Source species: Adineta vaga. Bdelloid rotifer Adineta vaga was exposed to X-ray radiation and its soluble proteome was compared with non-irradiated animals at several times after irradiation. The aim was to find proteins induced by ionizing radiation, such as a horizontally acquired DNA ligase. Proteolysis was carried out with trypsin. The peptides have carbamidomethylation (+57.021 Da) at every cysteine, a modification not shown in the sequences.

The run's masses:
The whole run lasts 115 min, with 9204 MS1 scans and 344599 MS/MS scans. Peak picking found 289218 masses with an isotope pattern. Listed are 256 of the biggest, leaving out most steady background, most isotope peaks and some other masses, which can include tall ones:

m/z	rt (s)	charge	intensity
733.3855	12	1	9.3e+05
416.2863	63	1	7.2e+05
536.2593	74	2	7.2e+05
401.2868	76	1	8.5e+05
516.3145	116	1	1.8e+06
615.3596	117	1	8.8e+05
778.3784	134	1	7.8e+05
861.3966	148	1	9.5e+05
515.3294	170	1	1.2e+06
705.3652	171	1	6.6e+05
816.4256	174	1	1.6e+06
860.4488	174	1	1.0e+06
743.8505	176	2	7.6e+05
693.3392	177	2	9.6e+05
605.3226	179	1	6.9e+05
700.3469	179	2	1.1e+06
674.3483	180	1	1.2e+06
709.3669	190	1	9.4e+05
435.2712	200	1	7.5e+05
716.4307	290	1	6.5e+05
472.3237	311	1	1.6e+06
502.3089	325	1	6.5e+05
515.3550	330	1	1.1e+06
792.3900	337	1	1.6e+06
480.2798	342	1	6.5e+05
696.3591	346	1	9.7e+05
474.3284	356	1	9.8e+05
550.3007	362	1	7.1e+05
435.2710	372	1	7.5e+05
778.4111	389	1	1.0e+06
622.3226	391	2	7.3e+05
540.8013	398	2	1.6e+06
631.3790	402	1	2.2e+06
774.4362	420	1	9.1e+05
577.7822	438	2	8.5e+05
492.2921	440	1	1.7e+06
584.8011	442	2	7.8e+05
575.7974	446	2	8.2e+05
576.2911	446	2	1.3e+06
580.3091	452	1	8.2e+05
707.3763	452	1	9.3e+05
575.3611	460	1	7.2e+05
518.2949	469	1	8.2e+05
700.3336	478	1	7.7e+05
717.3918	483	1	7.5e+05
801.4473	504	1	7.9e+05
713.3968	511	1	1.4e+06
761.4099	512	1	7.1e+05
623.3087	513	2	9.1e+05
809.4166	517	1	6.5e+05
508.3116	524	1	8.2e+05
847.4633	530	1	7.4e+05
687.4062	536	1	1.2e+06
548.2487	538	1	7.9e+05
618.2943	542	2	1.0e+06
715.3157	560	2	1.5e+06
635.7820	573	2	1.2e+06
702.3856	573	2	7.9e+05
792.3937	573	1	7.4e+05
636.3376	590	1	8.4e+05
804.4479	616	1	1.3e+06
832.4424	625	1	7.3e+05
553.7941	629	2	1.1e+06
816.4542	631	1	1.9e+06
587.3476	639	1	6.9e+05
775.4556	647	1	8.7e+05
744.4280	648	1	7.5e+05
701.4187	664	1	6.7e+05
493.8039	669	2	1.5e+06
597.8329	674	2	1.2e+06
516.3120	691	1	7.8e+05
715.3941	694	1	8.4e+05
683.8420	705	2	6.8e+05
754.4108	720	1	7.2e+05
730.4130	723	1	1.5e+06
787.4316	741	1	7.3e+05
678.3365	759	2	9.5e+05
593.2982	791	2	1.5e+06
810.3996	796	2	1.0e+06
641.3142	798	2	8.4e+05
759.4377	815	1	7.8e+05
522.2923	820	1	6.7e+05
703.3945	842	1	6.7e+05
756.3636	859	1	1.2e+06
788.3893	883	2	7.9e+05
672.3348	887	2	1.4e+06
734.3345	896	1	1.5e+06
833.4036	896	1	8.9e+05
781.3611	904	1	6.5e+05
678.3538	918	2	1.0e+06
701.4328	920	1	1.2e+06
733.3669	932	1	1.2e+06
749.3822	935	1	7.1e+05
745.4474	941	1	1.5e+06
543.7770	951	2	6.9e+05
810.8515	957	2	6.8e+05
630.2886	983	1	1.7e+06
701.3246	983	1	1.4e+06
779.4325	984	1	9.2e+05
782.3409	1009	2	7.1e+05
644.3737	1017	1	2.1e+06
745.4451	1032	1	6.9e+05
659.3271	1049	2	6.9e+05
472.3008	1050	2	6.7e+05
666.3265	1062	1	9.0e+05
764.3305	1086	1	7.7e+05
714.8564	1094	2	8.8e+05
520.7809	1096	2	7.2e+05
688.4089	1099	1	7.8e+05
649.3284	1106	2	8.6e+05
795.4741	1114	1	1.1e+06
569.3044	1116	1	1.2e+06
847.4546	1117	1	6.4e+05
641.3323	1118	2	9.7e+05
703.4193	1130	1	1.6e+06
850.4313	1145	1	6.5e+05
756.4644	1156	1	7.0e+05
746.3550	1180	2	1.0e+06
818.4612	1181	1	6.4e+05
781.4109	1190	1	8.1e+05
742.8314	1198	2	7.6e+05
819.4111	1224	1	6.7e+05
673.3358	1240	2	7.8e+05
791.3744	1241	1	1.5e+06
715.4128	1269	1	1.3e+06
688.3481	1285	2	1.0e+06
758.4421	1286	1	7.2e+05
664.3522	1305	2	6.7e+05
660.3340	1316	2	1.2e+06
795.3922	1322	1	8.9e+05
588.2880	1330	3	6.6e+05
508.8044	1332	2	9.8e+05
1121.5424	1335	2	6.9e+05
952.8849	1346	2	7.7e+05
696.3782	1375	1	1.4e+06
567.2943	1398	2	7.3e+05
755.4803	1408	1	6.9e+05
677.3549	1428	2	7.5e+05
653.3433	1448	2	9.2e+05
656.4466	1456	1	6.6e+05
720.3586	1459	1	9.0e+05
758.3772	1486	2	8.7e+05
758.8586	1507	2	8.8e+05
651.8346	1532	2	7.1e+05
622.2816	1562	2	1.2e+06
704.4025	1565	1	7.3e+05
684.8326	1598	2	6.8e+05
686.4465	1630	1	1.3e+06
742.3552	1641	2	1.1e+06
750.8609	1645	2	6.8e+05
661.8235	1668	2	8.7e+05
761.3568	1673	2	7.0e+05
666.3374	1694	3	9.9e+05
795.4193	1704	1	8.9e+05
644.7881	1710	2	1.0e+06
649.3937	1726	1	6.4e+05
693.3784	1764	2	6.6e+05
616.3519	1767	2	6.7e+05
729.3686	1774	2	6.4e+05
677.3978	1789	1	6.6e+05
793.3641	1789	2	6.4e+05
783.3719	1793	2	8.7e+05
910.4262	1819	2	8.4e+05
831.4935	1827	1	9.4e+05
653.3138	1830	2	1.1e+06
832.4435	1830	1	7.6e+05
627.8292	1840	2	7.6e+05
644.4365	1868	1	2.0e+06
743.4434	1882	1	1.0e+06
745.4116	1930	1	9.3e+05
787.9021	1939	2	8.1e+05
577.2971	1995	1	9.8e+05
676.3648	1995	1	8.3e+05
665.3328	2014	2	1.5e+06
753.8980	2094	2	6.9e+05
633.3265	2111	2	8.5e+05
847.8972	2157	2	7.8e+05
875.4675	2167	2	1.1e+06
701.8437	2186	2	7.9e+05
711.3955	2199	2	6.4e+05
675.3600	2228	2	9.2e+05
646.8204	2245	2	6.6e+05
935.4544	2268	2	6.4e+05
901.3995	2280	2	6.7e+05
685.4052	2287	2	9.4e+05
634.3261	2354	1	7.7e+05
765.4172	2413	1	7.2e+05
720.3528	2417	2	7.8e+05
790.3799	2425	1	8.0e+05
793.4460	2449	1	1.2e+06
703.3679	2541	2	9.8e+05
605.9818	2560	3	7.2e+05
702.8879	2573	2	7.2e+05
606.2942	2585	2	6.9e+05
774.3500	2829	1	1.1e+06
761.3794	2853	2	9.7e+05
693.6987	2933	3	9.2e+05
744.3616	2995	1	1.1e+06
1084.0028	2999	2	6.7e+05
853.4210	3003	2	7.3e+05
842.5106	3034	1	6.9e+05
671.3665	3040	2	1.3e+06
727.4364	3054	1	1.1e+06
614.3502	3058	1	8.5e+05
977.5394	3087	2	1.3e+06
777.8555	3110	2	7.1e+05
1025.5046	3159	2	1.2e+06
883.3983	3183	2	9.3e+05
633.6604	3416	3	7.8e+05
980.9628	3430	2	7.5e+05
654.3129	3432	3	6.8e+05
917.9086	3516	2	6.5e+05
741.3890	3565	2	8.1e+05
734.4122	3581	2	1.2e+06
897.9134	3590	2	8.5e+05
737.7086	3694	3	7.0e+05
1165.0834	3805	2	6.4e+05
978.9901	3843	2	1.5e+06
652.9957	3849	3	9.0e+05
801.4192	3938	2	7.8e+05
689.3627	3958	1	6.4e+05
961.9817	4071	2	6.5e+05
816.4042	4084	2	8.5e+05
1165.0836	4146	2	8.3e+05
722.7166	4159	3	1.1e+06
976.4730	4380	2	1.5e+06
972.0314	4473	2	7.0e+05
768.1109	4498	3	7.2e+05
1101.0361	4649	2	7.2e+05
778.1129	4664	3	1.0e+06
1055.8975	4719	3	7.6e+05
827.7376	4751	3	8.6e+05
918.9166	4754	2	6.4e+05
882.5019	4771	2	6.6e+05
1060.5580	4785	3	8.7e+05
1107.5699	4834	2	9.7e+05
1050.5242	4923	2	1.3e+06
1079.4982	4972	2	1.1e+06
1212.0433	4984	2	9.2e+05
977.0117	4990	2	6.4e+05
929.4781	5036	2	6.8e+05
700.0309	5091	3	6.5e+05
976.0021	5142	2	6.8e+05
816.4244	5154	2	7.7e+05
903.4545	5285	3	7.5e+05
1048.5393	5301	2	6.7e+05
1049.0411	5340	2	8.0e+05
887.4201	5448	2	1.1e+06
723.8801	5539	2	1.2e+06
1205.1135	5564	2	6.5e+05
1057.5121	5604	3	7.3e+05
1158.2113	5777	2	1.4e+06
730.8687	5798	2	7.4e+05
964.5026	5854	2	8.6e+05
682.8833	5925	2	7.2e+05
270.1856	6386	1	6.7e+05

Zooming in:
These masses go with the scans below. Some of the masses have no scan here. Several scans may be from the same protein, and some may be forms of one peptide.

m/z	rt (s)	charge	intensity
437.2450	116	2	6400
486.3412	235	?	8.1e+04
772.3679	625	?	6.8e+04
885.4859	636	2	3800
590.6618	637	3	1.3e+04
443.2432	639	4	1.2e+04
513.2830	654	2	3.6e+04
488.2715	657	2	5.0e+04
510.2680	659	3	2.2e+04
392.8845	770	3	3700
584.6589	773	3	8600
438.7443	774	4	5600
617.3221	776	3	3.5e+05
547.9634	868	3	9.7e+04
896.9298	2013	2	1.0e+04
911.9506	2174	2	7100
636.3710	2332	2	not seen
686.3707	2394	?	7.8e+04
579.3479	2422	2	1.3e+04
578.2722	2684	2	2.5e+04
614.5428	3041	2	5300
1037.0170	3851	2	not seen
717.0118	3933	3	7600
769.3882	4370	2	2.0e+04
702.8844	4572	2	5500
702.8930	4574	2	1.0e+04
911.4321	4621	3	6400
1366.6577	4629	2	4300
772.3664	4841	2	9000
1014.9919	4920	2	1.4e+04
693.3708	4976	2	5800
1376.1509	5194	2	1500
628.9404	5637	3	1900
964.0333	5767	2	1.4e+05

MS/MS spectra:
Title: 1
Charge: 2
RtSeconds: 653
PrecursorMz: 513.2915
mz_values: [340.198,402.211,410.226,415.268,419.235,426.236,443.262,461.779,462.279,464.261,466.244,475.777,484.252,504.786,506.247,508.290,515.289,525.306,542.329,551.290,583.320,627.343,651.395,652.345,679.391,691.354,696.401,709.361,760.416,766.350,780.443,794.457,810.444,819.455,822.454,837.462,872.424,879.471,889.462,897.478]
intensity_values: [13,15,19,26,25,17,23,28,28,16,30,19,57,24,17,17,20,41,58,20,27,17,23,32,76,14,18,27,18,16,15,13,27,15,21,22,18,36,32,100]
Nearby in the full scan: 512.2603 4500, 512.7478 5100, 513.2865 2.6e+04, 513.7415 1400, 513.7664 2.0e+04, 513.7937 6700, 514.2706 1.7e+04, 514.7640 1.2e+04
Proposed peptides: {"KSNIVHTGLG": "99%"}
Assigned peaks:
| m/z | ion |
|---|---|
| 340.198 | b6^2 |
| 410.226 | b8-H2O^2 |
| 415.268 | a4 |
| 419.235 | b8^2 |
| 426.236 | b4-NH3 |
| 443.262 | b4 |
| 464.261 | int(NIVH) |
| 466.244 | y5-H2O |
| 475.777 | b9^2 |
| 484.252 | y5 |
| 504.786 | precursor-NH3^2 |
| 525.306 | b5-NH3 |
| 542.329 | b5 |
| 583.320 | y6 |
| 651.395 | a6 |
| 679.391 | b6 |
| 696.401 | y7 |
| 780.443 | b7 |
| 810.444 | y8 |
| 819.455 | b8-H2O |
| 837.462 | b8 |
| 879.471 | y9-H2O |
| 897.478 | y9 |

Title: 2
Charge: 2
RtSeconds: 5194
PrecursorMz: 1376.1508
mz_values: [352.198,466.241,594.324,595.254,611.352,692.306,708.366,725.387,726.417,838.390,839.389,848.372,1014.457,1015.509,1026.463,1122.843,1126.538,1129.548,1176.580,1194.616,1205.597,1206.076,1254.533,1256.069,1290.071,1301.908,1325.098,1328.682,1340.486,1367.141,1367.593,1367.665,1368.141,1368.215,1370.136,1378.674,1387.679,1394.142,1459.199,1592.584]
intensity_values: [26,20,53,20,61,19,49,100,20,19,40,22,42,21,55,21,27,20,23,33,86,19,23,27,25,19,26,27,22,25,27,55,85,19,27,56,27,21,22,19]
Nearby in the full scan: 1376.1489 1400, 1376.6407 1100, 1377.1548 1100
Proposed peptides: {"QIQQLNPEEICCIVSTTSCFAPR": "60%", "anything else": "40%"}
Assigned peaks:
| m/z | ion |
|---|---|
| 352.198 | b3-H2O |
| 594.324 | b5-NH3 |
| 611.352 | b5 |
| 708.366 | b6-NH3 |
| 725.387 | b6 |
| 838.390 | y7 |
| 1026.463 | y9 |
| 1176.580 | b10-NH3 |
| 1367.141 | precursor-H2O^2 |

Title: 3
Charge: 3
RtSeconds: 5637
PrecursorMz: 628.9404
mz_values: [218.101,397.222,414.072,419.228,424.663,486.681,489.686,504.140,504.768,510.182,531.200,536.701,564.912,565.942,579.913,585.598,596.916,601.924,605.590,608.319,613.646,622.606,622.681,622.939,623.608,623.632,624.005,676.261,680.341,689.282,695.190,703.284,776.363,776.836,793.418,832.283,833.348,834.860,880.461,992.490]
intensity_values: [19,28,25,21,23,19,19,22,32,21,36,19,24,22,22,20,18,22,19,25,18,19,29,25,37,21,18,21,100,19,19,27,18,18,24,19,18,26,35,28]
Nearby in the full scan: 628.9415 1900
Proposed peptides: none found

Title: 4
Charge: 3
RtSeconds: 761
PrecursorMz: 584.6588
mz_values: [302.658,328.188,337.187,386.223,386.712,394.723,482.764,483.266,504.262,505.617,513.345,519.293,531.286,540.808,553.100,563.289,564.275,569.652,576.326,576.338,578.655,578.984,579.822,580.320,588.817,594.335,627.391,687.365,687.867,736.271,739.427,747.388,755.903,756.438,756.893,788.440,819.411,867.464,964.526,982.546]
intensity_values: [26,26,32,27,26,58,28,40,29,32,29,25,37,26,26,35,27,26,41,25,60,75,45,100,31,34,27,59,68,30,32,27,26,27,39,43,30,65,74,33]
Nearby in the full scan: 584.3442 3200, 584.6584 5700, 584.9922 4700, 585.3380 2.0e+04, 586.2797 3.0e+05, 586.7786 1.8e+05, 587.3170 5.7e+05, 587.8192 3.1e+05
Proposed peptides: {"IKHNTPPPE(-18.01)ENPLRK": "85%", "anything else": "15%"}
Assigned peaks:
| m/z | ion |
|---|---|
| 337.187 | b6-H2O^2 |
| 394.723 | b7^2 |
| 482.764 | y8^2 |
| 504.262 | y13^3 |
| 513.345 | y4 |
| 531.286 | y9^2 |
| 563.289 | b10^2 |
| 576.326 | b5-H2O |
| 578.655 | precursor-H2O^3 |
| 578.984 | precursor-NH3^3 |
| 579.822 | y10^2 |
| 594.335 | b5 |
| 627.391 | y5 |
| 687.365 | y12^2 |
| 687.867 | y12^2+i |
| 747.388 | y13-NH3^2 |
| 755.903 | y13^2 |
| 756.438 | y6 |
| 788.440 | b7 |
| 867.464 | y7 |
| 964.526 | y8 |

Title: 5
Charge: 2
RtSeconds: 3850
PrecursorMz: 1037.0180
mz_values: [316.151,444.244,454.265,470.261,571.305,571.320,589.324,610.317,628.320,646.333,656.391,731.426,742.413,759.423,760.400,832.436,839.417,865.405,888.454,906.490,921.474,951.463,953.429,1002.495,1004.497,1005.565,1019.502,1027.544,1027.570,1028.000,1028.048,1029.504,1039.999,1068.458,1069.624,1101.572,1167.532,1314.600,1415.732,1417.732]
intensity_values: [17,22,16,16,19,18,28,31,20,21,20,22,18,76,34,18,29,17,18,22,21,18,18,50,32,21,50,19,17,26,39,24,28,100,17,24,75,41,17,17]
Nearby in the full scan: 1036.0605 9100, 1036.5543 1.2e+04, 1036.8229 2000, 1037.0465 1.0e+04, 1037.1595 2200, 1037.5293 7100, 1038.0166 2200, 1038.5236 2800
Proposed peptides: {"VISSTTGLFVDDDNTAYVR": "90%"}
Assigned peaks:
| m/z | ion |
|---|---|
| 470.261 | b5-H2O |
| 571.305 | b6-H2O |
| 589.324 | b6 |
| 628.320 | b7-H2O |
| 646.333 | b7 |
| 731.426 | a8 |
| 759.423 | b8 |
| 906.490 | b9 |
| 953.429 | y8 |
| 1005.565 | b10 |
| 1028.000 | precursor-H2O^2 |
| 1068.458 | y9 |
| 1167.532 | y10 |
| 1314.600 | y11 |
Looks chimeric with: ITTQIVNSLVNQQQDTLR [z=2] - b4 444.244, y7 888.454, y8 1002.495, b10 1069.624

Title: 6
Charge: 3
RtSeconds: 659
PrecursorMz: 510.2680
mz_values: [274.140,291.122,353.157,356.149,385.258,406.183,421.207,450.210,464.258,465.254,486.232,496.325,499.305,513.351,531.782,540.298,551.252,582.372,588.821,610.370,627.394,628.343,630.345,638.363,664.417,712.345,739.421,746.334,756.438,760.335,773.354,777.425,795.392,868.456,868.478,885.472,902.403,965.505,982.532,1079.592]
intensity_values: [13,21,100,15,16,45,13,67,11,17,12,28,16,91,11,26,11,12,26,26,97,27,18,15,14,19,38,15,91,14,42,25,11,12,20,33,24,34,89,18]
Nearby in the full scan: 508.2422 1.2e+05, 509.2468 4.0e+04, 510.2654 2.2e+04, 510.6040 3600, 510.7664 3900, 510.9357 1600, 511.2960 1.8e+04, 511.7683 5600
Against scan 4, the neutral mass is about 223.17 Da lighter. Shared peaks include scan 4's y4, y5 and y6.
Proposed peptides: {"HNTPPPEENPLRK": "99%"}
Assigned peaks:
| m/z | ion |
|---|---|
| 274.140 | b5^2 |
| 353.157 | b3 |
| 421.207 | int(PPPE) |
| 450.210 | b4 |
| 496.325 | y4-NH3 |
| 513.351 | y4 |
| 531.782 | y9-NH3^2 |
| 540.298 | y9^2 |
| 588.821 | y10^2 |
| 610.370 | y5-NH3 |
| 627.394 | y5 |
| 630.345 | y11-H2O^2 |
| 739.421 | y6-NH3 |
| 756.438 | y6 |
| 773.354 | b7 |
| 868.456 | y7-NH3 |
| 885.472 | y7 |
| 902.403 | b8 |
| 965.505 | y8-NH3 |
| 982.532 | y8 |
| 1079.592 | y9 |

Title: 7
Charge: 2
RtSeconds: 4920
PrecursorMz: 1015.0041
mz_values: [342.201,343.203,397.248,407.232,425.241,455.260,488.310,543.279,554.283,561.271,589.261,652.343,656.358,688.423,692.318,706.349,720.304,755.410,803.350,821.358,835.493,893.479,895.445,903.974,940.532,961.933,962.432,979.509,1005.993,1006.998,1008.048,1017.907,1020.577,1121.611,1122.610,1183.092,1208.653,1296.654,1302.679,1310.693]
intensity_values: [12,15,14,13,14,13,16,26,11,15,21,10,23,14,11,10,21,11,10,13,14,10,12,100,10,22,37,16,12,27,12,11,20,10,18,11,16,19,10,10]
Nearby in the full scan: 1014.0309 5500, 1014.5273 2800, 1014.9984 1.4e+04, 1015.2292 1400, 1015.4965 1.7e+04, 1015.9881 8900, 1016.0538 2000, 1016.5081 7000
Proposed peptides: {"LSSDWMTSTGQFSIIVEK": "90%"}
Assigned peaks:
| m/z | ion |
|---|---|
| 342.201 | int(IVE) |
| 488.310 | y4 |
| 561.271 | a5 |
| 589.261 | b5 |
| 688.423 | y6 |
| 720.304 | b6 |
| 803.350 | b7-H2O |
| 821.358 | b7 |
| 835.493 | y7 |
| 1005.993 | precursor-H2O^2 |
| 1020.577 | y9 |
| 1121.611 | y10 |
| 1208.653 | y11 |

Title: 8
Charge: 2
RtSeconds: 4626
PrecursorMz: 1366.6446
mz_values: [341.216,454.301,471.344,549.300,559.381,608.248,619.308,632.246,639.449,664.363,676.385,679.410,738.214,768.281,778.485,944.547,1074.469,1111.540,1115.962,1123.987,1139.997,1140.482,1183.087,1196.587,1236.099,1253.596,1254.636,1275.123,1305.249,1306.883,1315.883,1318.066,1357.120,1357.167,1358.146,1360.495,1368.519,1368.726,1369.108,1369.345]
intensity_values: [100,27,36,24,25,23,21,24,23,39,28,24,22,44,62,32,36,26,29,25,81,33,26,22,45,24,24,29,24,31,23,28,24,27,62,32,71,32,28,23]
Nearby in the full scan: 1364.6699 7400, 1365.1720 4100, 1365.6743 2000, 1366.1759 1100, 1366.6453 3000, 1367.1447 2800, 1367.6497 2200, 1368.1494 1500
Proposed peptides: {"INLIPQVINSGHFSTVEDCCWDK": "90%"}
Assigned peaks:
| m/z | ion |
|---|---|
| 341.216 | b3 |
| 454.301 | b4 |
| 608.248 | y4 |
| 679.410 | b6 |
| 768.281 | y5 |
| 778.485 | b7 |
| 1139.997 | y19^2 |
| 1236.099 | b21^2 |
| 1358.146 | precursor-NH3^2 |

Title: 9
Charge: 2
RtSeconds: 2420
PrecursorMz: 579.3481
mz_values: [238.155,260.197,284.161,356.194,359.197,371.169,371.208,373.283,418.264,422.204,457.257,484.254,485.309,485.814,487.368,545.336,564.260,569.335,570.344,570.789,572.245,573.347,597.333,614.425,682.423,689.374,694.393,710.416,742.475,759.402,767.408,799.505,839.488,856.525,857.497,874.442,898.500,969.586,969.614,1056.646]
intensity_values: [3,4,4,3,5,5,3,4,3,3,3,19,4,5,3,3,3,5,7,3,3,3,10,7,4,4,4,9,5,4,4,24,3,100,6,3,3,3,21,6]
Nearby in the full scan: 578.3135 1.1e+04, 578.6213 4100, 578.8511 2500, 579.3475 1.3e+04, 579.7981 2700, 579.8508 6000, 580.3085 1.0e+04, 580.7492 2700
Proposed peptides: {"TSIGGQQIILK": "99%"}
Assigned peaks:
| m/z | ion |
|---|---|
| 260.197 | y2 |
| 284.161 | b3-H2O |
| 356.194 | int(IGGQ) |
| 359.197 | b4 |
| 371.169 | int(GGQQ) |
| 373.283 | y3 |
| 485.309 | y9^2 |
| 485.814 | y9^2+i |
| 570.344 | precursor-H2O^2 |
| 614.425 | y5 |
| 742.475 | y6 |
| 767.408 | b8-H2O |
| 799.505 | y7 |
| 856.525 | y8 |
| 898.500 | b9 |
| 969.614 | y9 |
| 1056.646 | y10 |

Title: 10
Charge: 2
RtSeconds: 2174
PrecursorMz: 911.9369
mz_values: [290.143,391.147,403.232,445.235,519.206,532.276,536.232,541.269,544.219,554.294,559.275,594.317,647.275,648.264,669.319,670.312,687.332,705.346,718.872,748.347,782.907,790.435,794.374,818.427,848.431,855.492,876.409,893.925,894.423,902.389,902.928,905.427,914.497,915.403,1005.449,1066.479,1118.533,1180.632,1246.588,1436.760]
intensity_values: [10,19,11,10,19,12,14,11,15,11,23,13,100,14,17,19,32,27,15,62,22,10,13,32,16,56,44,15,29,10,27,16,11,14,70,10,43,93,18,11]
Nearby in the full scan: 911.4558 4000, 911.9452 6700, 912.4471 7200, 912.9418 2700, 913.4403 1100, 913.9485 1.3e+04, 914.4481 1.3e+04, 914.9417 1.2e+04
Proposed peptides: {"LSSSTTQIEQTDEIDR": "99%"}
Assigned peaks:
| m/z | ion |
|---|---|
| 290.143 | y2 |
| 403.232 | y3 |
| 532.276 | y4 |
| 559.275 | b6-H2O |
| 687.332 | b7-H2O |
| 705.346 | b7 |
| 748.347 | y6 |
| 790.435 | a8 |
| 818.427 | b8 |
| 876.409 | y7 |
| 902.928 | precursor-H2O^2 |
| 1005.449 | y8 |
| 1118.533 | y9 |
| 1246.588 | y10 |

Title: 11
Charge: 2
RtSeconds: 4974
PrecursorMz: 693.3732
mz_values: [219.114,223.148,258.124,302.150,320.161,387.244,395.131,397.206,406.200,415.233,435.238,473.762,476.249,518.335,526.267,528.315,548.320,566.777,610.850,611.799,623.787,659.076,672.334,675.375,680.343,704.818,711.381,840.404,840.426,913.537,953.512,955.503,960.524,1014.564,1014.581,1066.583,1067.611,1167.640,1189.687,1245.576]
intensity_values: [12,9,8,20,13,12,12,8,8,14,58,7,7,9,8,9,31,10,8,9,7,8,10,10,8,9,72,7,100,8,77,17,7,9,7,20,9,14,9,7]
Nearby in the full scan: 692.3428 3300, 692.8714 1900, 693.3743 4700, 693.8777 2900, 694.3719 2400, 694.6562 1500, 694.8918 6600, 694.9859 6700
Proposed peptides: {"FATILEYLPYR": "99%"}
Assigned peaks:
| m/z | ion |
|---|---|
| 219.114 | b2 |
| 302.150 | b3-H2O |
| 320.161 | b3 |
| 406.200 | int(LEY) |
| 415.233 | b4-H2O |
| 435.238 | y3 |
| 528.315 | b5-H2O |
| 548.320 | y4 |
| 675.375 | b6 |
| 711.381 | y5 |
| 840.426 | y6 |
| 953.512 | y7 |
| 1066.583 | y8 |
| 1167.640 | y9 |

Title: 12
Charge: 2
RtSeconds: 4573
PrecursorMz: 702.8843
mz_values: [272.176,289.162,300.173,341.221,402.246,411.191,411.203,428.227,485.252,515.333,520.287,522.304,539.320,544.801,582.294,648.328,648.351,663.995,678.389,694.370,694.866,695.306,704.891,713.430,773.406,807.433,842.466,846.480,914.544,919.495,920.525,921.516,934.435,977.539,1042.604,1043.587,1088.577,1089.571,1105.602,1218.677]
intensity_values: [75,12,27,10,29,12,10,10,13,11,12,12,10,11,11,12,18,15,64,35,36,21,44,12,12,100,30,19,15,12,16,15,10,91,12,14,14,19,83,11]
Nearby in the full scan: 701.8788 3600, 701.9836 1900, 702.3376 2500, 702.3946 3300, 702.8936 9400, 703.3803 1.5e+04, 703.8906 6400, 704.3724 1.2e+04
Proposed peptides: {"WIQGIEYLINR": "99%"}
Assigned peaks:
| m/z | ion |
|---|---|
| 272.176 | a2 |
| 289.162 | y2 |
| 300.173 | b2 |
| 341.221 | int(LIN) |
| 402.246 | y3 |
| 411.203 | b3-NH3 |
| 428.227 | b3 |
| 485.252 | b4 |
| 515.333 | y4 |
| 678.389 | y5 |
| 694.370 | precursor-NH3^2 |
| 694.866 | precursor-NH3^2+i |
| 807.433 | y6 |
| 920.525 | y7 |
| 977.539 | y8 |
| 1088.577 | y9-NH3 |
| 1105.602 | y9 |
| 1218.677 | y10 |

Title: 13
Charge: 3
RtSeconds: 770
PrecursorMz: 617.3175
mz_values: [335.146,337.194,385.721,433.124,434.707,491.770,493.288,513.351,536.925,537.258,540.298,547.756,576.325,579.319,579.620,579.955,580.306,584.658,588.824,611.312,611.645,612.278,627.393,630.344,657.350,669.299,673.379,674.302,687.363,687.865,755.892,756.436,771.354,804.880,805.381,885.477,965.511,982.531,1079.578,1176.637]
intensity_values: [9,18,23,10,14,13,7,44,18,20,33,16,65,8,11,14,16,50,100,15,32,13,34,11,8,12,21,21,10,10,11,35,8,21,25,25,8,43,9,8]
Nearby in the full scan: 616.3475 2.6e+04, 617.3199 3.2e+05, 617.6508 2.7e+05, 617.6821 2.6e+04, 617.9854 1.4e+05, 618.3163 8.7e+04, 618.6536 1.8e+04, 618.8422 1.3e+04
Against scan 4, this peptide measures about 97.98 Da heavier. Shared peaks include that scan's y4, y5 and y6. Shifted by that mass, divided by the ion's charge: that scan's b10^2 to 612.278, y13^2 to 804.880, y13^3 to 536.925.
Proposed peptides: {"IKHNT(+79.97)PPPEENPLRK": "99%"}
Assigned peaks:
| m/z | ion |
|---|---|
| 337.194 | b6-H3PO4^2 |
| 385.721 | b7-H3PO4^2 |
| 433.124 | int(HNT(+79.97)) |
| 434.707 | b7^2 |
| 491.770 | y8^2 |
| 493.288 | b4 |
| 513.351 | y4 |
| 536.925 | y13^3 |
| 537.258 | y13^3+i |
| 540.298 | y9^2 |
| 547.756 | b9^2 |
| 576.325 | b5-H3PO4 |
| 579.620 | y14^3 |
| 579.955 | y14^3+i |
| 580.306 | y10-NH3^2 |
| 584.658 | precursor-H3PO4^3 |
| 588.824 | y10^2 |
| 611.312 | precursor-H2O^3 |
| 611.645 | precursor-NH3^3 |
| 612.278 | b10^2 |
| 627.393 | y5 |
| 630.344 | y11-H3PO4^2 |
| 669.299 | b11^2 |
| 673.379 | b6-H3PO4 |
| 674.302 | b5 |
| 687.363 | y12-H3PO4^2 |
| 687.865 | y12-H3PO4^2+i |
| 755.892 | y13-H3PO4^2 |
| 756.436 | y6 |
| 771.354 | b6 |
| 804.880 | y13^2 |
| 805.381 | y13^2+i |
| 885.477 | y7 |
| 965.511 | y8-NH3 |
| 982.531 | y8 |
| 1079.578 | y9 |
| 1176.637 | y10 |

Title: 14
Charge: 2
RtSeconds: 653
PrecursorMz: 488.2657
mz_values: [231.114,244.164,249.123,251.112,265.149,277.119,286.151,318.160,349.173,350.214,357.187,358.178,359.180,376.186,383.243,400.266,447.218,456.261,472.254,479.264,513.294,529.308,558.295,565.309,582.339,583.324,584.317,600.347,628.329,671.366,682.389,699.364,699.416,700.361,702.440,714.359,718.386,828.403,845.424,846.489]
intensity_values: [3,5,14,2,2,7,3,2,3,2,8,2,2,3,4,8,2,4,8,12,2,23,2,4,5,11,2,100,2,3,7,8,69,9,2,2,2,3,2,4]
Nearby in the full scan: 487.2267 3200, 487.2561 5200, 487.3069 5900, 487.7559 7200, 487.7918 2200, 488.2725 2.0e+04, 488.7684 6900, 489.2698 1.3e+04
Proposed peptides: {"EFVAERPK": "99%"}
Assigned peaks:
| m/z | ion |
|---|---|
| 244.164 | y2 |
| 249.123 | a2 |
| 277.119 | b2 |
| 286.151 | int(ER) |
| 350.214 | y6^2 |
| 357.187 | int(AER) |
| 358.178 | b3-H2O |
| 376.186 | b3 |
| 383.243 | y3-NH3 |
| 400.266 | y3 |
| 447.218 | b4 |
| 479.264 | precursor-H2O^2 |
| 529.308 | y4 |
| 582.339 | y5-H2O |
| 583.324 | y5-NH3 |
| 600.347 | y5 |
| 682.389 | y6-NH3 |
| 699.416 | y6 |
| 714.359 | b6-H2O |
| 846.489 | y7 |

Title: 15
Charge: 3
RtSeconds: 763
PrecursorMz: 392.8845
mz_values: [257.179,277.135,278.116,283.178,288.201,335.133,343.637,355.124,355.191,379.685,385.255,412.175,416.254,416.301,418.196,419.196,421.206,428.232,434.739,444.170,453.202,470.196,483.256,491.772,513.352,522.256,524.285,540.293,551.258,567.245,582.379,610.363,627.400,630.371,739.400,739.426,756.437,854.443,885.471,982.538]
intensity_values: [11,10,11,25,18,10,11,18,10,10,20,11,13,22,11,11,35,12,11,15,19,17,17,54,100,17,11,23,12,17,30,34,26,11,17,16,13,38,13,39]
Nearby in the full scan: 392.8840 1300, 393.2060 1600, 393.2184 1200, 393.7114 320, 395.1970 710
Against scan 6, the neutral mass is about 352.15 Da lighter. The peaks in common include that scan's y4, y5, y6, y7, y8 and y9^2. Moved by the same mass: scan 6's b7 to 421.206 (b4 here).
Proposed peptides: {"PPPEENPLRK": "99%"}
Assigned peaks:
| m/z | ion |
|---|---|
| 257.179 | y4^2 |
| 416.301 | y3 |
| 421.206 | b4 |
| 453.202 | int(PPEE) |
| 483.256 | y8-NH3^2 |
| 491.772 | y8^2 |
| 513.352 | y4 |
| 540.293 | y9^2 |
| 567.245 | int(PPEEN) |
| 610.363 | y5-NH3 |
| 627.400 | y5 |
| 739.400 | y6-NH3 |
| 756.437 | y6 |
| 885.471 | y7 |
| 982.538 | y8 |

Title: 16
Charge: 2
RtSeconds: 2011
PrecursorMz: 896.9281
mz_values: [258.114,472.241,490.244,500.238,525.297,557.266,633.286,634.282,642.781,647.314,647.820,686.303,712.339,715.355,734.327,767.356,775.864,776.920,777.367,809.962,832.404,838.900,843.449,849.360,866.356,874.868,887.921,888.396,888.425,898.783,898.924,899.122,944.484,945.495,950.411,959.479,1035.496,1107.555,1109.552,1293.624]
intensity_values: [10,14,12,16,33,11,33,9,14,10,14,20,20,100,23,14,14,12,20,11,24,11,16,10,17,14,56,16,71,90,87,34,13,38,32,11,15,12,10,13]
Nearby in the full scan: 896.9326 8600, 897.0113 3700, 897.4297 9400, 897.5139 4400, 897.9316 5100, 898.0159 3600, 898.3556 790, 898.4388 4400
Proposed peptides: {"ELQEGEYTKPQWER": "50%", "EIQEGEYTKPQWER": "50%"}
I/L variants: identical fragment masses.
Assigned peaks (first sequence):
| m/z | ion |
|---|---|
| 472.241 | a4 |
| 490.244 | y3 |
| 500.238 | b4 |
| 557.266 | b5 |
| 647.314 | y10^2 |
| 647.820 | y10^2+i |
| 686.303 | b6 |
| 715.355 | y5 |
| 767.356 | y12-NH3^2 |
| 775.864 | y12^2 |
| 832.404 | y13^2 |
| 843.449 | y6 |
| 849.360 | b7 |
| 887.921 | precursor-H2O^2 |
| 888.425 | precursor-NH3^2 |
| 944.484 | y7 |
| 950.411 | b8 |
| 1107.555 | y8 |
| 1293.624 | y10 |

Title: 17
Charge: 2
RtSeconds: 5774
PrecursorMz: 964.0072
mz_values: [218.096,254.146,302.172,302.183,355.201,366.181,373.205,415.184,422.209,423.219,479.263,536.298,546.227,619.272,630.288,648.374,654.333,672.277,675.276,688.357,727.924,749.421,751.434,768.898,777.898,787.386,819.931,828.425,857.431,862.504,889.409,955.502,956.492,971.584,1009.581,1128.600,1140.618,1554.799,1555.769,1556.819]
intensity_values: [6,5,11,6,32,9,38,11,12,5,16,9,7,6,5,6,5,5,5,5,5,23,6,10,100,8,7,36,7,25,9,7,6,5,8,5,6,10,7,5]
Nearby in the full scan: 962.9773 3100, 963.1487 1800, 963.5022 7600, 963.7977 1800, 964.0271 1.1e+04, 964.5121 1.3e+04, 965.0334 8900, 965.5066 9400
Proposed peptides: {"ASITPTTDMFITLLSMGK": "90%"}
Assigned peaks:
| m/z | ion |
|---|---|
| 254.146 | b3-H2O |
| 302.172 | int(SIT) |
| 355.201 | b4-H2O |
| 373.205 | b4 |
| 415.184 | int(PTTD) |
| 422.209 | y4 |
| 546.227 | int(PTTDM) |
| 648.374 | y6 |
| 654.333 | b7-H2O |
| 749.421 | y7 |
| 768.898 | y14-H2O^2 |
| 777.898 | y14^2 |
| 787.386 | b8 |
| 828.425 | y15^2 |
| 862.504 | y8 |
| 955.502 | precursor-NH3^2 |
| 1009.581 | y9 |
| 1140.618 | y10 |
| 1554.799 | y14 |

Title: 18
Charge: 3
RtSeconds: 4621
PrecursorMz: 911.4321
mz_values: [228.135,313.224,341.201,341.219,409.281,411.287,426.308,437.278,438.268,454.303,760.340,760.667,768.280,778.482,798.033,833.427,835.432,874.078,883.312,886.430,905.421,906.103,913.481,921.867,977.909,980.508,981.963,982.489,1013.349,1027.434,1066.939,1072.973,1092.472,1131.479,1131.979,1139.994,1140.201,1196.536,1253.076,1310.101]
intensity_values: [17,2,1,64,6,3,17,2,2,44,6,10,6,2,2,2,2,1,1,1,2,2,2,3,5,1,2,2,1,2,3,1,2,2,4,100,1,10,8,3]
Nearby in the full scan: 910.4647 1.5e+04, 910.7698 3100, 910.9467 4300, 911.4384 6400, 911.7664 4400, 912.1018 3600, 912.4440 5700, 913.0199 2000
Same neutral mass as scan 8, in a different charge state and at about the same time. The peaks in common include that scan's b3, b4, b7, y5 and y19^2.
Proposed peptides: {"INLIPQVINSGHFSTVEDCCWDK": "90%"}
Assigned peaks:
| m/z | ion |
|---|---|
| 228.135 | b2 |
| 313.224 | a3 |
| 341.219 | b3 |
| 426.308 | a4 |
| 437.278 | b4-NH3 |
| 438.268 | int(NLIP) |
| 454.303 | b4 |
| 768.280 | y5 |
| 778.482 | b7 |
| 798.033 | y20^3 |
| 883.312 | y6 |
| 905.421 | precursor-H2O^3 |
| 977.909 | y16^2 |
| 1027.434 | y17^2 |
| 1131.479 | y19-NH3^2 |
| 1131.979 | y19-NH3^2+i |
| 1139.994 | y19^2 |
| 1196.536 | y20^2 |
| 1253.076 | y21^2 |
| 1310.101 | y22^2 |

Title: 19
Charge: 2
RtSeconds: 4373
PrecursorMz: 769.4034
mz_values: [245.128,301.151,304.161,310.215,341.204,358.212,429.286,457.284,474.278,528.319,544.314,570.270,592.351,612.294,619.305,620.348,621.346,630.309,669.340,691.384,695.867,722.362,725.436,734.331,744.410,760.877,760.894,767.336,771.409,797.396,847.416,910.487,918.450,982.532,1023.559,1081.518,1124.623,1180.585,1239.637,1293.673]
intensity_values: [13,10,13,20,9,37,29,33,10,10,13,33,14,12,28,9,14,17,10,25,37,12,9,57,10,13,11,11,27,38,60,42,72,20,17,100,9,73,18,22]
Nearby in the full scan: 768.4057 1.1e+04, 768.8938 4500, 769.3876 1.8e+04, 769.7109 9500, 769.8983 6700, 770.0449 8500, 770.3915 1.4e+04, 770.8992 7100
Proposed peptides: {"FPIVYAIDSVEER": "99%"}
Assigned peaks:
| m/z | ion |
|---|---|
| 245.128 | b2 |
| 304.161 | y2 |
| 310.215 | int(PIV) |
| 358.212 | b3 |
| 429.286 | a4 |
| 457.284 | b4 |
| 544.314 | int(PIVYA) |
| 592.351 | a5 |
| 619.305 | y5 |
| 620.348 | b5 |
| 691.384 | b6 |
| 695.867 | y12^2 |
| 734.331 | y6 |
| 760.894 | precursor-NH3^2 |
| 847.416 | y7 |
| 918.450 | y8 |
| 1081.518 | y9 |
| 1180.585 | y10 |
| 1293.673 | y11 |

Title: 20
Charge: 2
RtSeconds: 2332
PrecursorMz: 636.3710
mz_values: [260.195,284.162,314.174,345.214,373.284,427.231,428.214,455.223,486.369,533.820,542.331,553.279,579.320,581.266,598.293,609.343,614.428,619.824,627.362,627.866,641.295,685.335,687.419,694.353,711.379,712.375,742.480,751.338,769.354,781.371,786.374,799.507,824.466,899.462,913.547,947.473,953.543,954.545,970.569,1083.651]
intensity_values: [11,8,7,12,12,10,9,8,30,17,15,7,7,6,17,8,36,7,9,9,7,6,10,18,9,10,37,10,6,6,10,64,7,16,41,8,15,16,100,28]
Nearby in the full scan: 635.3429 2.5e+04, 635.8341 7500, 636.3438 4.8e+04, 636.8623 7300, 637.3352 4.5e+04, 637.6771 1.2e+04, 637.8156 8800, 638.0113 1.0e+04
Proposed peptides: {"TSLGNGQQIILK": "99%"}
Assigned peaks:
| m/z | ion |
|---|---|
| 260.195 | y2 |
| 284.162 | b3-H2O |
| 373.284 | y3 |
| 427.231 | int(GQQI) |
| 455.223 | b5-H2O |
| 486.369 | y4 |
| 533.820 | y10-NH3^2 |
| 542.331 | y10^2 |
| 614.428 | y5 |
| 627.362 | precursor-H2O^2 |
| 627.866 | precursor-NH3^2 |
| 641.295 | b7-NH3 |
| 742.480 | y6 |
| 769.354 | b8-NH3 |
| 786.374 | b8 |
| 799.507 | y7 |
| 899.462 | b9 |
| 913.547 | y8 |
| 953.543 | y9-NH3 |
| 954.545 | y9-NH3+i |
| 970.569 | y9 |
| 1083.651 | y10 |

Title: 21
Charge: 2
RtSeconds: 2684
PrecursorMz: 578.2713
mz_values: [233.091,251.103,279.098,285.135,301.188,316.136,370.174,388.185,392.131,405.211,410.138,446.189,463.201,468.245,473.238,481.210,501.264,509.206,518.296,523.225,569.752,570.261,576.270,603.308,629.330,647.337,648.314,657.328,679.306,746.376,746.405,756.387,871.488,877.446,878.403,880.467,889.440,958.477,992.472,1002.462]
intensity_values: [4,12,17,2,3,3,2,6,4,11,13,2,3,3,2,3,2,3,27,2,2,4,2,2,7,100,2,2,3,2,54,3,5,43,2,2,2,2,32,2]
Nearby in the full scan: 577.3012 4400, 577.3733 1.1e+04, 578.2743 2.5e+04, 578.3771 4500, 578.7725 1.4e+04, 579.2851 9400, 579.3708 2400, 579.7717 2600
Proposed peptides: {"YDMVELTER": "99%"}
Assigned peaks:
| m/z | ion |
|---|---|
| 251.103 | a2 |
| 279.098 | b2 |
| 388.185 | y3-NH3 |
| 392.131 | b3-H2O |
| 405.211 | y3 |
| 410.138 | b3 |
| 481.210 | a4 |
| 501.264 | y4-NH3 |
| 509.206 | b4 |
| 518.296 | y4 |
| 629.330 | y5-H2O |
| 647.337 | y5 |
| 746.405 | y6 |
| 877.446 | y7 |
| 992.472 | y8 |

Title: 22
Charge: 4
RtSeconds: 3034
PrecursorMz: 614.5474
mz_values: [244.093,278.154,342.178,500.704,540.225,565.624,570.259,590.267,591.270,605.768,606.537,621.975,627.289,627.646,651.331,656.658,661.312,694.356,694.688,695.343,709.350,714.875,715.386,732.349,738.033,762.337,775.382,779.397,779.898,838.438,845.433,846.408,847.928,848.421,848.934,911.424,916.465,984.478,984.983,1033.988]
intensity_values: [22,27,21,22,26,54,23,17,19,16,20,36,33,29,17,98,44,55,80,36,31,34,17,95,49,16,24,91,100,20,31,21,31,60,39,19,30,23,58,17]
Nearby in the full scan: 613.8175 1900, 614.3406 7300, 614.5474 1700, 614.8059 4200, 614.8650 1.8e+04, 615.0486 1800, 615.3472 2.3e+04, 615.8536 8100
Proposed peptides: {"NEMISWHEIGRPQIHGYEMK": "99%"}
Assigned peaks:
| m/z | ion |
|---|---|
| 244.093 | b2 |
| 278.154 | y2 |
| 540.225 | int(SWHE) |
| 565.624 | y14^3 |
| 570.259 | y4 |
| 590.267 | b10-H2O^2 |
| 627.289 | y5 |
| 627.646 | y15^3 |
| 656.658 | y16^3 |
| 694.356 | y17^3 |
| 694.688 | y17^3+i |
| 714.875 | y12^2 |
| 738.033 | y18^3 |
| 779.397 | y13^2 |
| 779.898 | y13^2+i |
| 847.928 | y14^2 |
| 984.478 | y16^2 |

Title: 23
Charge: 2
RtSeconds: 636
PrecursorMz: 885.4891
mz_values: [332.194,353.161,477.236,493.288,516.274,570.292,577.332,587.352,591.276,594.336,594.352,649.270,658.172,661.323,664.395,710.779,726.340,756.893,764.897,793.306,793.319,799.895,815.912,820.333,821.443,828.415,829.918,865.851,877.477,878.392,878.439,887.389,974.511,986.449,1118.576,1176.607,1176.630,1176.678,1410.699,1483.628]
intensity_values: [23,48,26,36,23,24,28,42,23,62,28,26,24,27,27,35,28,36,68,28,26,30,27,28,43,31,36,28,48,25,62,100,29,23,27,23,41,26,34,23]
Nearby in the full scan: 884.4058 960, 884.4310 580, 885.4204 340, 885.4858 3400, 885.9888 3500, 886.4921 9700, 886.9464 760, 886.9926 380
Against scan 13, this peptide measures about 79.97 Da lighter. The peaks in common include scan 13's b4 and y10. Moved by the same mass, divided by the ion's charge: scan 13's b5 to 594.336, y13^2 to 764.897.
Proposed peptides: {"IKHNTPPPEENPLRK": "60%", "anything else": "40%"}
Assigned peaks:
| m/z | ion |
|---|---|
| 493.288 | b4 |
| 594.336 | b5 |
| 764.897 | y13^2 |
| 1176.630 | y10 |

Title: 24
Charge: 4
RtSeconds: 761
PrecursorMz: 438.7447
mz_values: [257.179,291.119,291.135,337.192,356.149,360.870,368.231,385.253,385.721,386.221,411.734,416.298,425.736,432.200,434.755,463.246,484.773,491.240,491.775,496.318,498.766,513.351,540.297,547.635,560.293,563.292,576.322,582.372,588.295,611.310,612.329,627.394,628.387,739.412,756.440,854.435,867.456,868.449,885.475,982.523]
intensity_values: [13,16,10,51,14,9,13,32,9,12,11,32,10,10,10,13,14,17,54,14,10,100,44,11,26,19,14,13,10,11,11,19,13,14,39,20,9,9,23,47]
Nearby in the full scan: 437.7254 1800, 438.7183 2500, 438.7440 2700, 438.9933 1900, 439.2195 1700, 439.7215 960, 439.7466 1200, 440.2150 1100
The same neutral mass as scan 4, at another charge and at about the same time. A modification may sit on another residue here, which would move the fragments between the two sites. The peaks in common include that scan's b10^2, y4, y5 and y6.
Proposed peptides: {"IKHNT(-18.01)PPPEENPLRK": "85%", "anything else": "15%"}
Assigned peaks:
| m/z | ion |
|---|---|
| 257.179 | y4^2 |
| 337.192 | b6^2 |
| 385.721 | b7^2 |
| 416.298 | y3 |
| 425.736 | b8-NH3^2 |
| 432.200 | int(HNT(-18.01)P) |
| 491.775 | y8^2 |
| 496.318 | y4-NH3 |
| 498.766 | b9^2 |
| 513.351 | y4 |
| 540.297 | y9^2 |
| 563.292 | b10^2 |
| 576.322 | b5 |
| 611.310 | b11-H2O^2 |
| 627.394 | y5 |
| 739.412 | y6-NH3 |
| 756.440 | y6 |
| 867.456 | y7-H2O |
| 868.449 | y7-NH3 |
| 885.475 | y7 |
| 982.523 | y8 |

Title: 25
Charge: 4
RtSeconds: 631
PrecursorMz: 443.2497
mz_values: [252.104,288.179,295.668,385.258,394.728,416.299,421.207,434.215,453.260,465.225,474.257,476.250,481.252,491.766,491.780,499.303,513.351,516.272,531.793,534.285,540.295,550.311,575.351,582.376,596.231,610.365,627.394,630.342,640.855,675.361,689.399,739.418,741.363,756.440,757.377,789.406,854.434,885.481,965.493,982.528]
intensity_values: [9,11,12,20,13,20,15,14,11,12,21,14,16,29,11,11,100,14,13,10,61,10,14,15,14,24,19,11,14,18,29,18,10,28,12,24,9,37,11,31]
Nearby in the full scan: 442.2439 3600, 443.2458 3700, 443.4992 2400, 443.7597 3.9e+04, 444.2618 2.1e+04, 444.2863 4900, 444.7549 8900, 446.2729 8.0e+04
Compared with scan 4, the neutral mass is about 18.02 Da heavier. Shared peaks include scan 4's b7^2, y4, y5 and y6. Moved by the same mass, divided by the ion's charge: scan 4's y8 to 982.528, y8^2 to 491.766, y9^2 to 540.295.
Proposed peptides: {"IKHNTPPPEENPLRK": "99%"}
Assigned peaks:
| m/z | ion |
|---|---|
| 394.728 | b7^2 |
| 416.299 | y3 |
| 421.207 | int(PPPE) |
| 481.252 | int(KHNT) |
| 491.766 | y8^2 |
| 513.351 | y4 |
| 540.295 | y9^2 |
| 610.365 | y5-NH3 |
| 627.394 | y5 |
| 630.342 | y11-H2O^2 |
| 739.418 | y6-NH3 |
| 756.440 | y6 |
| 885.481 | b8 |
| 965.493 | y8-NH3 |
| 982.528 | y8 |

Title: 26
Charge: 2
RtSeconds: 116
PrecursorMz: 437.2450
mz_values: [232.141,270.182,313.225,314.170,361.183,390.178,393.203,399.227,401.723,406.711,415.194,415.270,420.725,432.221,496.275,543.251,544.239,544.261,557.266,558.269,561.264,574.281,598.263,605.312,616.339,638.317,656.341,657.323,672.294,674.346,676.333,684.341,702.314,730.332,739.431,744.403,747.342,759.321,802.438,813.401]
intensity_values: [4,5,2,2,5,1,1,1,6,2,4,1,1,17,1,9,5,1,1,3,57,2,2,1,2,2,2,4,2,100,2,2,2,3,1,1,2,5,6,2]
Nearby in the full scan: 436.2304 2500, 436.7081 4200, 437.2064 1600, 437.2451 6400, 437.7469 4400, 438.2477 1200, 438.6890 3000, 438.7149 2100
Proposed peptides: {"AKLEAEGR": "99%"}
Assigned peaks:
| m/z | ion |
|---|---|
| 232.141 | y2 |
| 313.225 | b3 |
| 314.170 | int(LEA) |
| 361.183 | y3 |
| 401.723 | y7^2 |
| 415.194 | y4-NH3 |
| 432.221 | y4 |
| 496.275 | b5-NH3 |
| 543.251 | y5-H2O |
| 544.239 | y5-NH3 |
| 561.264 | y5 |
| 656.341 | y6-H2O |
| 657.323 | y6-NH3 |
| 674.346 | y6 |
| 802.438 | y7 |

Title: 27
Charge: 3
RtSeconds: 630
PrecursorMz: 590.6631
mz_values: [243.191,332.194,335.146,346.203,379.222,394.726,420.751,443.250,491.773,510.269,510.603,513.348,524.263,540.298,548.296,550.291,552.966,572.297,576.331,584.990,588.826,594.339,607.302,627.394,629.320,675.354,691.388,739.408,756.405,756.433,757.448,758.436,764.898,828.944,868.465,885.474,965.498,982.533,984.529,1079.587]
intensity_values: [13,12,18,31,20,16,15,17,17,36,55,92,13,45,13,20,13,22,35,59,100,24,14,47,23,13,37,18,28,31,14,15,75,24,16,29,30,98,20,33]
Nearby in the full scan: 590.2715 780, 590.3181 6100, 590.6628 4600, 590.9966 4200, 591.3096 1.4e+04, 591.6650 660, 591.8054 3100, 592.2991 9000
The same neutral mass as scan 25, at another charge and at about the same time. Recurring here: that scan's b7^2, y4, y5, y6, y8, y8^2 and y9^2.
Proposed peptides: {"IKHNTPPPEENPLRK": "99%"}
Assigned peaks:
| m/z | ion |
|---|---|
| 346.203 | b6^2 |
| 394.726 | b7^2 |
| 443.250 | b8^2 |
| 491.773 | y8^2 |
| 510.269 | y13^3 |
| 510.603 | y13^3+i |
| 513.348 | y4 |
| 540.298 | y9^2 |
| 552.966 | y14^3 |
| 572.297 | b10^2 |
| 576.331 | b5-H2O |
| 584.990 | precursor-NH3^3 |
| 588.826 | y10^2 |
| 594.339 | b5 |
| 627.394 | y5 |
| 629.320 | b11^2 |
| 691.388 | b6 |
| 739.408 | y6-NH3 |
| 756.433 | y6 |
| 764.898 | y13^2 |
| 828.944 | y14^2 |
| 868.465 | b8-NH3 |
| 885.474 | y7 |
| 965.498 | y8-NH3 |
| 982.533 | y8 |
| 1079.587 | y9 |

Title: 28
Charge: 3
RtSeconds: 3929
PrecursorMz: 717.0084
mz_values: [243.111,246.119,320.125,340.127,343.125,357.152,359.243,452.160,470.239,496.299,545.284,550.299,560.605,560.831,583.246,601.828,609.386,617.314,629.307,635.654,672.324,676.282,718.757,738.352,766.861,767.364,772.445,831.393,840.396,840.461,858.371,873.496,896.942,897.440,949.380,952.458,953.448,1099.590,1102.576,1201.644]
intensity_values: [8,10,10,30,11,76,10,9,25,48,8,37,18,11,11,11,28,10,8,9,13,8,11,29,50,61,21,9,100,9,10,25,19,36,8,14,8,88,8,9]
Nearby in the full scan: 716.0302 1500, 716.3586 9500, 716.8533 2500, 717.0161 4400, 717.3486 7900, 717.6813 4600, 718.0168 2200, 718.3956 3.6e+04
Proposed peptides: {"DNQIFGNCTPETYIHALR": "90%"}
Assigned peaks:
| m/z | ion |
|---|---|
| 340.127 | b3-H2O |
| 359.243 | y3 |
| 496.299 | y4 |
| 550.299 | y9^2 |
| 609.386 | y5 |
| 672.324 | y11-NH3^2 |
| 772.445 | y6 |
| 831.393 | y14-NH3^2 |
| 873.496 | y7 |
| 949.380 | b8 |
| 1099.590 | y9 |

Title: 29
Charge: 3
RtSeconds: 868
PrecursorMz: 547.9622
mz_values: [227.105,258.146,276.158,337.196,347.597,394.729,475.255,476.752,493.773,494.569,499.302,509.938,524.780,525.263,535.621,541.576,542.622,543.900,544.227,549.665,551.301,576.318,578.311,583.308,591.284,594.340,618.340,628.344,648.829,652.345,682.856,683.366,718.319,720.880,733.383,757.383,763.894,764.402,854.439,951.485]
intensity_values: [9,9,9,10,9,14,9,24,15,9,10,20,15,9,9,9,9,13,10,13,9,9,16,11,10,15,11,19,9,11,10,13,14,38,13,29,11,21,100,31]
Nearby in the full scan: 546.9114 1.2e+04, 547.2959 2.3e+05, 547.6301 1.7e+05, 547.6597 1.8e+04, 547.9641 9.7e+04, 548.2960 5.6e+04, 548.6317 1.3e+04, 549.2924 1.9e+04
Compared with scan 27, the neutral mass is about 128.10 Da lighter. Shared peaks include scan 27's b5 and b7^2. Moved by the same mass: that scan's y5 to 499.302 (y4 here), y6 to 628.344 (y5 here), y7 to 757.383 (y6 here), y8 to 854.439 (y7 here), y9 to 951.485 (y8 here).
Proposed peptides: {"IKHNTPPPEENPLR": "90%"}
Assigned peaks:
| m/z | ion |
|---|---|
| 337.196 | b6-H2O^2 |
| 394.729 | b7^2 |
| 499.302 | y4 |
| 524.780 | y9^2 |
| 576.318 | b5-H2O |
| 594.340 | b5 |
| 628.344 | y5 |
| 757.383 | y6 |
| 854.439 | y7 |
| 951.485 | y8 |

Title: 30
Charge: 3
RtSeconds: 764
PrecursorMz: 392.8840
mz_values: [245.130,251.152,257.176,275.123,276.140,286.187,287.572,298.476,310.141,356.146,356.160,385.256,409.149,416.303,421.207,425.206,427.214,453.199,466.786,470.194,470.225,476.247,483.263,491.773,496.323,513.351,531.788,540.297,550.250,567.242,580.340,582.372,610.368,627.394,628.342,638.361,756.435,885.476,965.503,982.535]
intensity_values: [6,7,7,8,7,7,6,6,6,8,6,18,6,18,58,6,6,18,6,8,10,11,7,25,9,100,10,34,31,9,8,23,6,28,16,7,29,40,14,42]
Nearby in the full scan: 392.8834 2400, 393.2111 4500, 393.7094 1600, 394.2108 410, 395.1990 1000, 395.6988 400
The same precursor as scan 15 and at about the same time. The peaks in common include that scan's y4, y4^2, y5, y6, y7, y8, y8^2 and y9^2.
Proposed peptides: {"PPPEENPLRK": "99%"}
Assigned peaks:
| m/z | ion |
|---|---|
| 257.176 | y4^2 |
| 286.187 | y2-NH3 |
| 356.146 | int(PEE) |
| 416.303 | y3 |
| 421.207 | b4 |
| 453.199 | int(PPEE) |
| 483.263 | y8-NH3^2 |
| 491.773 | y8^2 |
| 496.323 | y4-NH3 |
| 513.351 | y4 |
| 531.788 | y9-NH3^2 |
| 540.297 | y9^2 |
| 550.250 | b5 |
| 567.242 | int(PPEEN) |
| 610.368 | y5-NH3 |
| 627.394 | y5 |
| 756.435 | y6 |
| 885.476 | y7 |
| 965.503 | y8-NH3 |
| 982.535 | y8 |

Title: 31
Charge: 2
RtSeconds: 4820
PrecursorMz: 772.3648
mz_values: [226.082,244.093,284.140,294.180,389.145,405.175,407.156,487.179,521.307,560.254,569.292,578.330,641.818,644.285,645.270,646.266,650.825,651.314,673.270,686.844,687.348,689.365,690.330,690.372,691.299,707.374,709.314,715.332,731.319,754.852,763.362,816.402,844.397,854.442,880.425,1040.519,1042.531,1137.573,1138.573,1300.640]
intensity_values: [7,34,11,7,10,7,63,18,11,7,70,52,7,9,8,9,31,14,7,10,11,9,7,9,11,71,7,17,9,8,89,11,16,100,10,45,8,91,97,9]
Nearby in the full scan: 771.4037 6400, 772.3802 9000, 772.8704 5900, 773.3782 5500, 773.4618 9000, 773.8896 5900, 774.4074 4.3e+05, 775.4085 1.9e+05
Proposed peptides: {"QDYPWFEGGGIFK": "99%"}
Assigned peaks:
| m/z | ion |
|---|---|
| 226.082 | b2-H2O |
| 244.093 | b2 |
| 284.140 | int(PW) |
| 294.180 | y2 |
| 389.145 | b3-H2O |
| 407.156 | b3 |
| 487.179 | b4-NH3 |
| 521.307 | y5 |
| 560.254 | int(PWFE) |
| 569.292 | y10^2 |
| 578.330 | y6 |
| 641.818 | y11-H2O^2 |
| 650.825 | y11^2 |
| 673.270 | b5-NH3 |
| 689.365 | y7-H2O |
| 707.374 | y7 |
| 763.362 | precursor-H2O^2 |
| 854.442 | y8 |
| 1040.519 | y9 |
| 1137.573 | y10 |
| 1138.573 | y10+i |
| 1300.640 | y11 |

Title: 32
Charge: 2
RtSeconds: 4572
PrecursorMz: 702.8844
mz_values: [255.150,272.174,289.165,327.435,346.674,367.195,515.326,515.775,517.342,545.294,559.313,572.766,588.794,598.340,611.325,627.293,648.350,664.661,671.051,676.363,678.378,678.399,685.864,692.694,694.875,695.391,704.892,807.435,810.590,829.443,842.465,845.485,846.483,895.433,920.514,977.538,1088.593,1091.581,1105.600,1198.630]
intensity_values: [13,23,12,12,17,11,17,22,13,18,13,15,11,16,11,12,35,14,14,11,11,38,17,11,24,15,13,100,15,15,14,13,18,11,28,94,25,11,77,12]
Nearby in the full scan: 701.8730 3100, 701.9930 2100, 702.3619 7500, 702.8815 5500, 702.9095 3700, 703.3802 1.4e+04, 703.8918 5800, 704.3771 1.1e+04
The same precursor as scan 12 and at about the same time. Shared peaks include that scan's y2, y4, y5, y6, y7, y8 and y9.
Proposed peptides: {"WIQGIEYLINR": "99%"}
Assigned peaks:
| m/z | ion |
|---|---|
| 272.174 | a2 |
| 289.165 | y2 |
| 515.326 | y4 |
| 598.340 | b5 |
| 678.399 | y5 |
| 807.435 | y6 |
| 920.514 | y7 |
| 977.538 | y8 |
| 1088.593 | y9-NH3 |
| 1105.600 | y9 |

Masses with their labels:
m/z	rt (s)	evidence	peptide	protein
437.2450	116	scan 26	AKLEAEGR	Nuclear transcription factor Y subunit (A0A813MJG4)
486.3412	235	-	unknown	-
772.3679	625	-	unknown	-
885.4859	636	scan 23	IKHNTPPPEENPLRK (uncertain)	Troponin T, skeletal muscle (A0A813UL32), if the peptide is right
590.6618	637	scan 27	IKHNTPPPEENPLRK	Troponin T, skeletal muscle (A0A813UL32)
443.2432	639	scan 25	IKHNTPPPEENPLRK	Troponin T, skeletal muscle (A0A813UL32)
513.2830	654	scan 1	KSNIVHTGLG	Troponin T, skeletal muscle (A0A813UL32)
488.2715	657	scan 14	EFVAERPK	Troponin T, skeletal muscle (A0A813UL32)
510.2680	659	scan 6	HNTPPPEENPLRK	Troponin T, skeletal muscle (A0A813UL32)
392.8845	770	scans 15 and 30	PPPEENPLRK	Troponin T, skeletal muscle (A0A813UL32)
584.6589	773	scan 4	IKHNTPPPE(-18.01)ENPLRK	Troponin T, skeletal muscle (A0A813UL32)
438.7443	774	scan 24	IKHNT(-18.01)PPPEENPLRK	Troponin T, skeletal muscle (A0A813UL32)
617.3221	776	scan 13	IKHNT(+79.97)PPPEENPLRK	Troponin T, skeletal muscle (A0A813UL32)
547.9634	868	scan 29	IKHNTPPPEENPLR	Troponin T, skeletal muscle (A0A813UL32)
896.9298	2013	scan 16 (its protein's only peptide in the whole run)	ELQEGEYTKPQWER (I or L uncertain)	NADH dehydrogenase [ubiquinone] 1 beta subcomplex subunit 11, mitochondrial (A0A815DJ64) (rests on one peptide)
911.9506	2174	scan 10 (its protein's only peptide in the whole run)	LSSSTTQIEQTDEIDR	Uncharacterized protein (A0A815BIL1) (rests on one peptide)
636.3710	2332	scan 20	TSLGNGQQIILK	Nuclear transcription factor Y subunit (A0A813MJG4)
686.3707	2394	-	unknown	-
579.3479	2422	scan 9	TSIGGQQIILK	a variant or close relative of Nuclear transcription factor Y subunit (A0A813MJG4)
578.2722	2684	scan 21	YDMVELTER	Troponin T, skeletal muscle (A0A813UL32)
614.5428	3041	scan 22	NEMISWHEIGRPQIHGYEMK	Elongator complex protein 2 (A0A814N2H2)
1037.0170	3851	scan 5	VISSTTGLFVDDDNTAYVR	Uncharacterized protein (A5HC74)
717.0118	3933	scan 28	DNQIFGNCTPETYIHALR	Phosphoinositide phospholipase C (A0A814SG44)
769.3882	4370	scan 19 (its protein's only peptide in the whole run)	FPIVYAIDSVEER	Uncharacterized protein (A0A814TID8) (rests on one peptide)
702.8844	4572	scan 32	WIQGIEYLINR	Phosphoinositide phospholipase C (A0A814SG44)
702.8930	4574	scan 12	WIQGIEYLINR	Phosphoinositide phospholipase C (A0A814SG44)
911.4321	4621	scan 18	INLIPQVINSGHFSTVEDCCWDK	Elongator complex protein 2 (A0A814N2H2)
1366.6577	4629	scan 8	INLIPQVINSGHFSTVEDCCWDK	Elongator complex protein 2 (A0A814N2H2)
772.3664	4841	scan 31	QDYPWFEGGGIFK	Uncharacterized protein (A5HC74)
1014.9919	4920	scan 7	LSSDWMTSTGQFSIIVEK	Uncharacterized protein (A5HC74)
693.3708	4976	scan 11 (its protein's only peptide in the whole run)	FATILEYLPYR	Xaa-Pro dipeptidyl-peptidase C-terminal domain-containing protein (A0A819GG28) (rests on one peptide)
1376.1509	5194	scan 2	QIQQLNPEEICCIVSTTSCFAPR (uncertain)	O-phosphoseryl-tRNA(Sec) selenium transferase (A0A816DD70), if the peptide is right
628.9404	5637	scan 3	unknown	-
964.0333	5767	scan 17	ASITPTTDMFITLLSMGK	O-phosphoseryl-tRNA(Sec) selenium transferase (A0A816DD70)

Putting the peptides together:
- Scans 1, 4, 6, 13, 14, 15, 21, 24, 25, 27, 29 and 30: 7 peptides of Troponin T, skeletal muscle (XAT740_LOCUS4153, A0A813UL32, Adineta ricciae). These scans cover residues 111-119, 132-141, 189-196 and 199-213 of its 261 residues. Scan 23 may belong here too.
- Scans 5, 7 and 31: 3 peptides of Uncharacterized protein (A5HC74, Adineta vaga). These scans cover residues 190-208 and 223-253 of its 400 residues.
- Scans 8, 18 and 22: 2 peptides of Elongator complex protein 2 (EDS130_LOCUS19217, A0A814N2H2, Adineta ricciae). These scans cover residues 381-403 and 427-446 of its 812 residues.
- Scans 9, 20 and 26: 3 peptides of Nuclear transcription factor Y subunit (EDS130_LOCUS669, A0A813MJG4, Adineta ricciae) or of its close relatives.
- Scans 12, 28 and 32: 2 peptides of Phosphoinositide phospholipase C (XAT740_LOCUS20772, A0A814SG44, Adineta ricciae). These scans cover residues 122-132 and 396-413 of its 815 residues.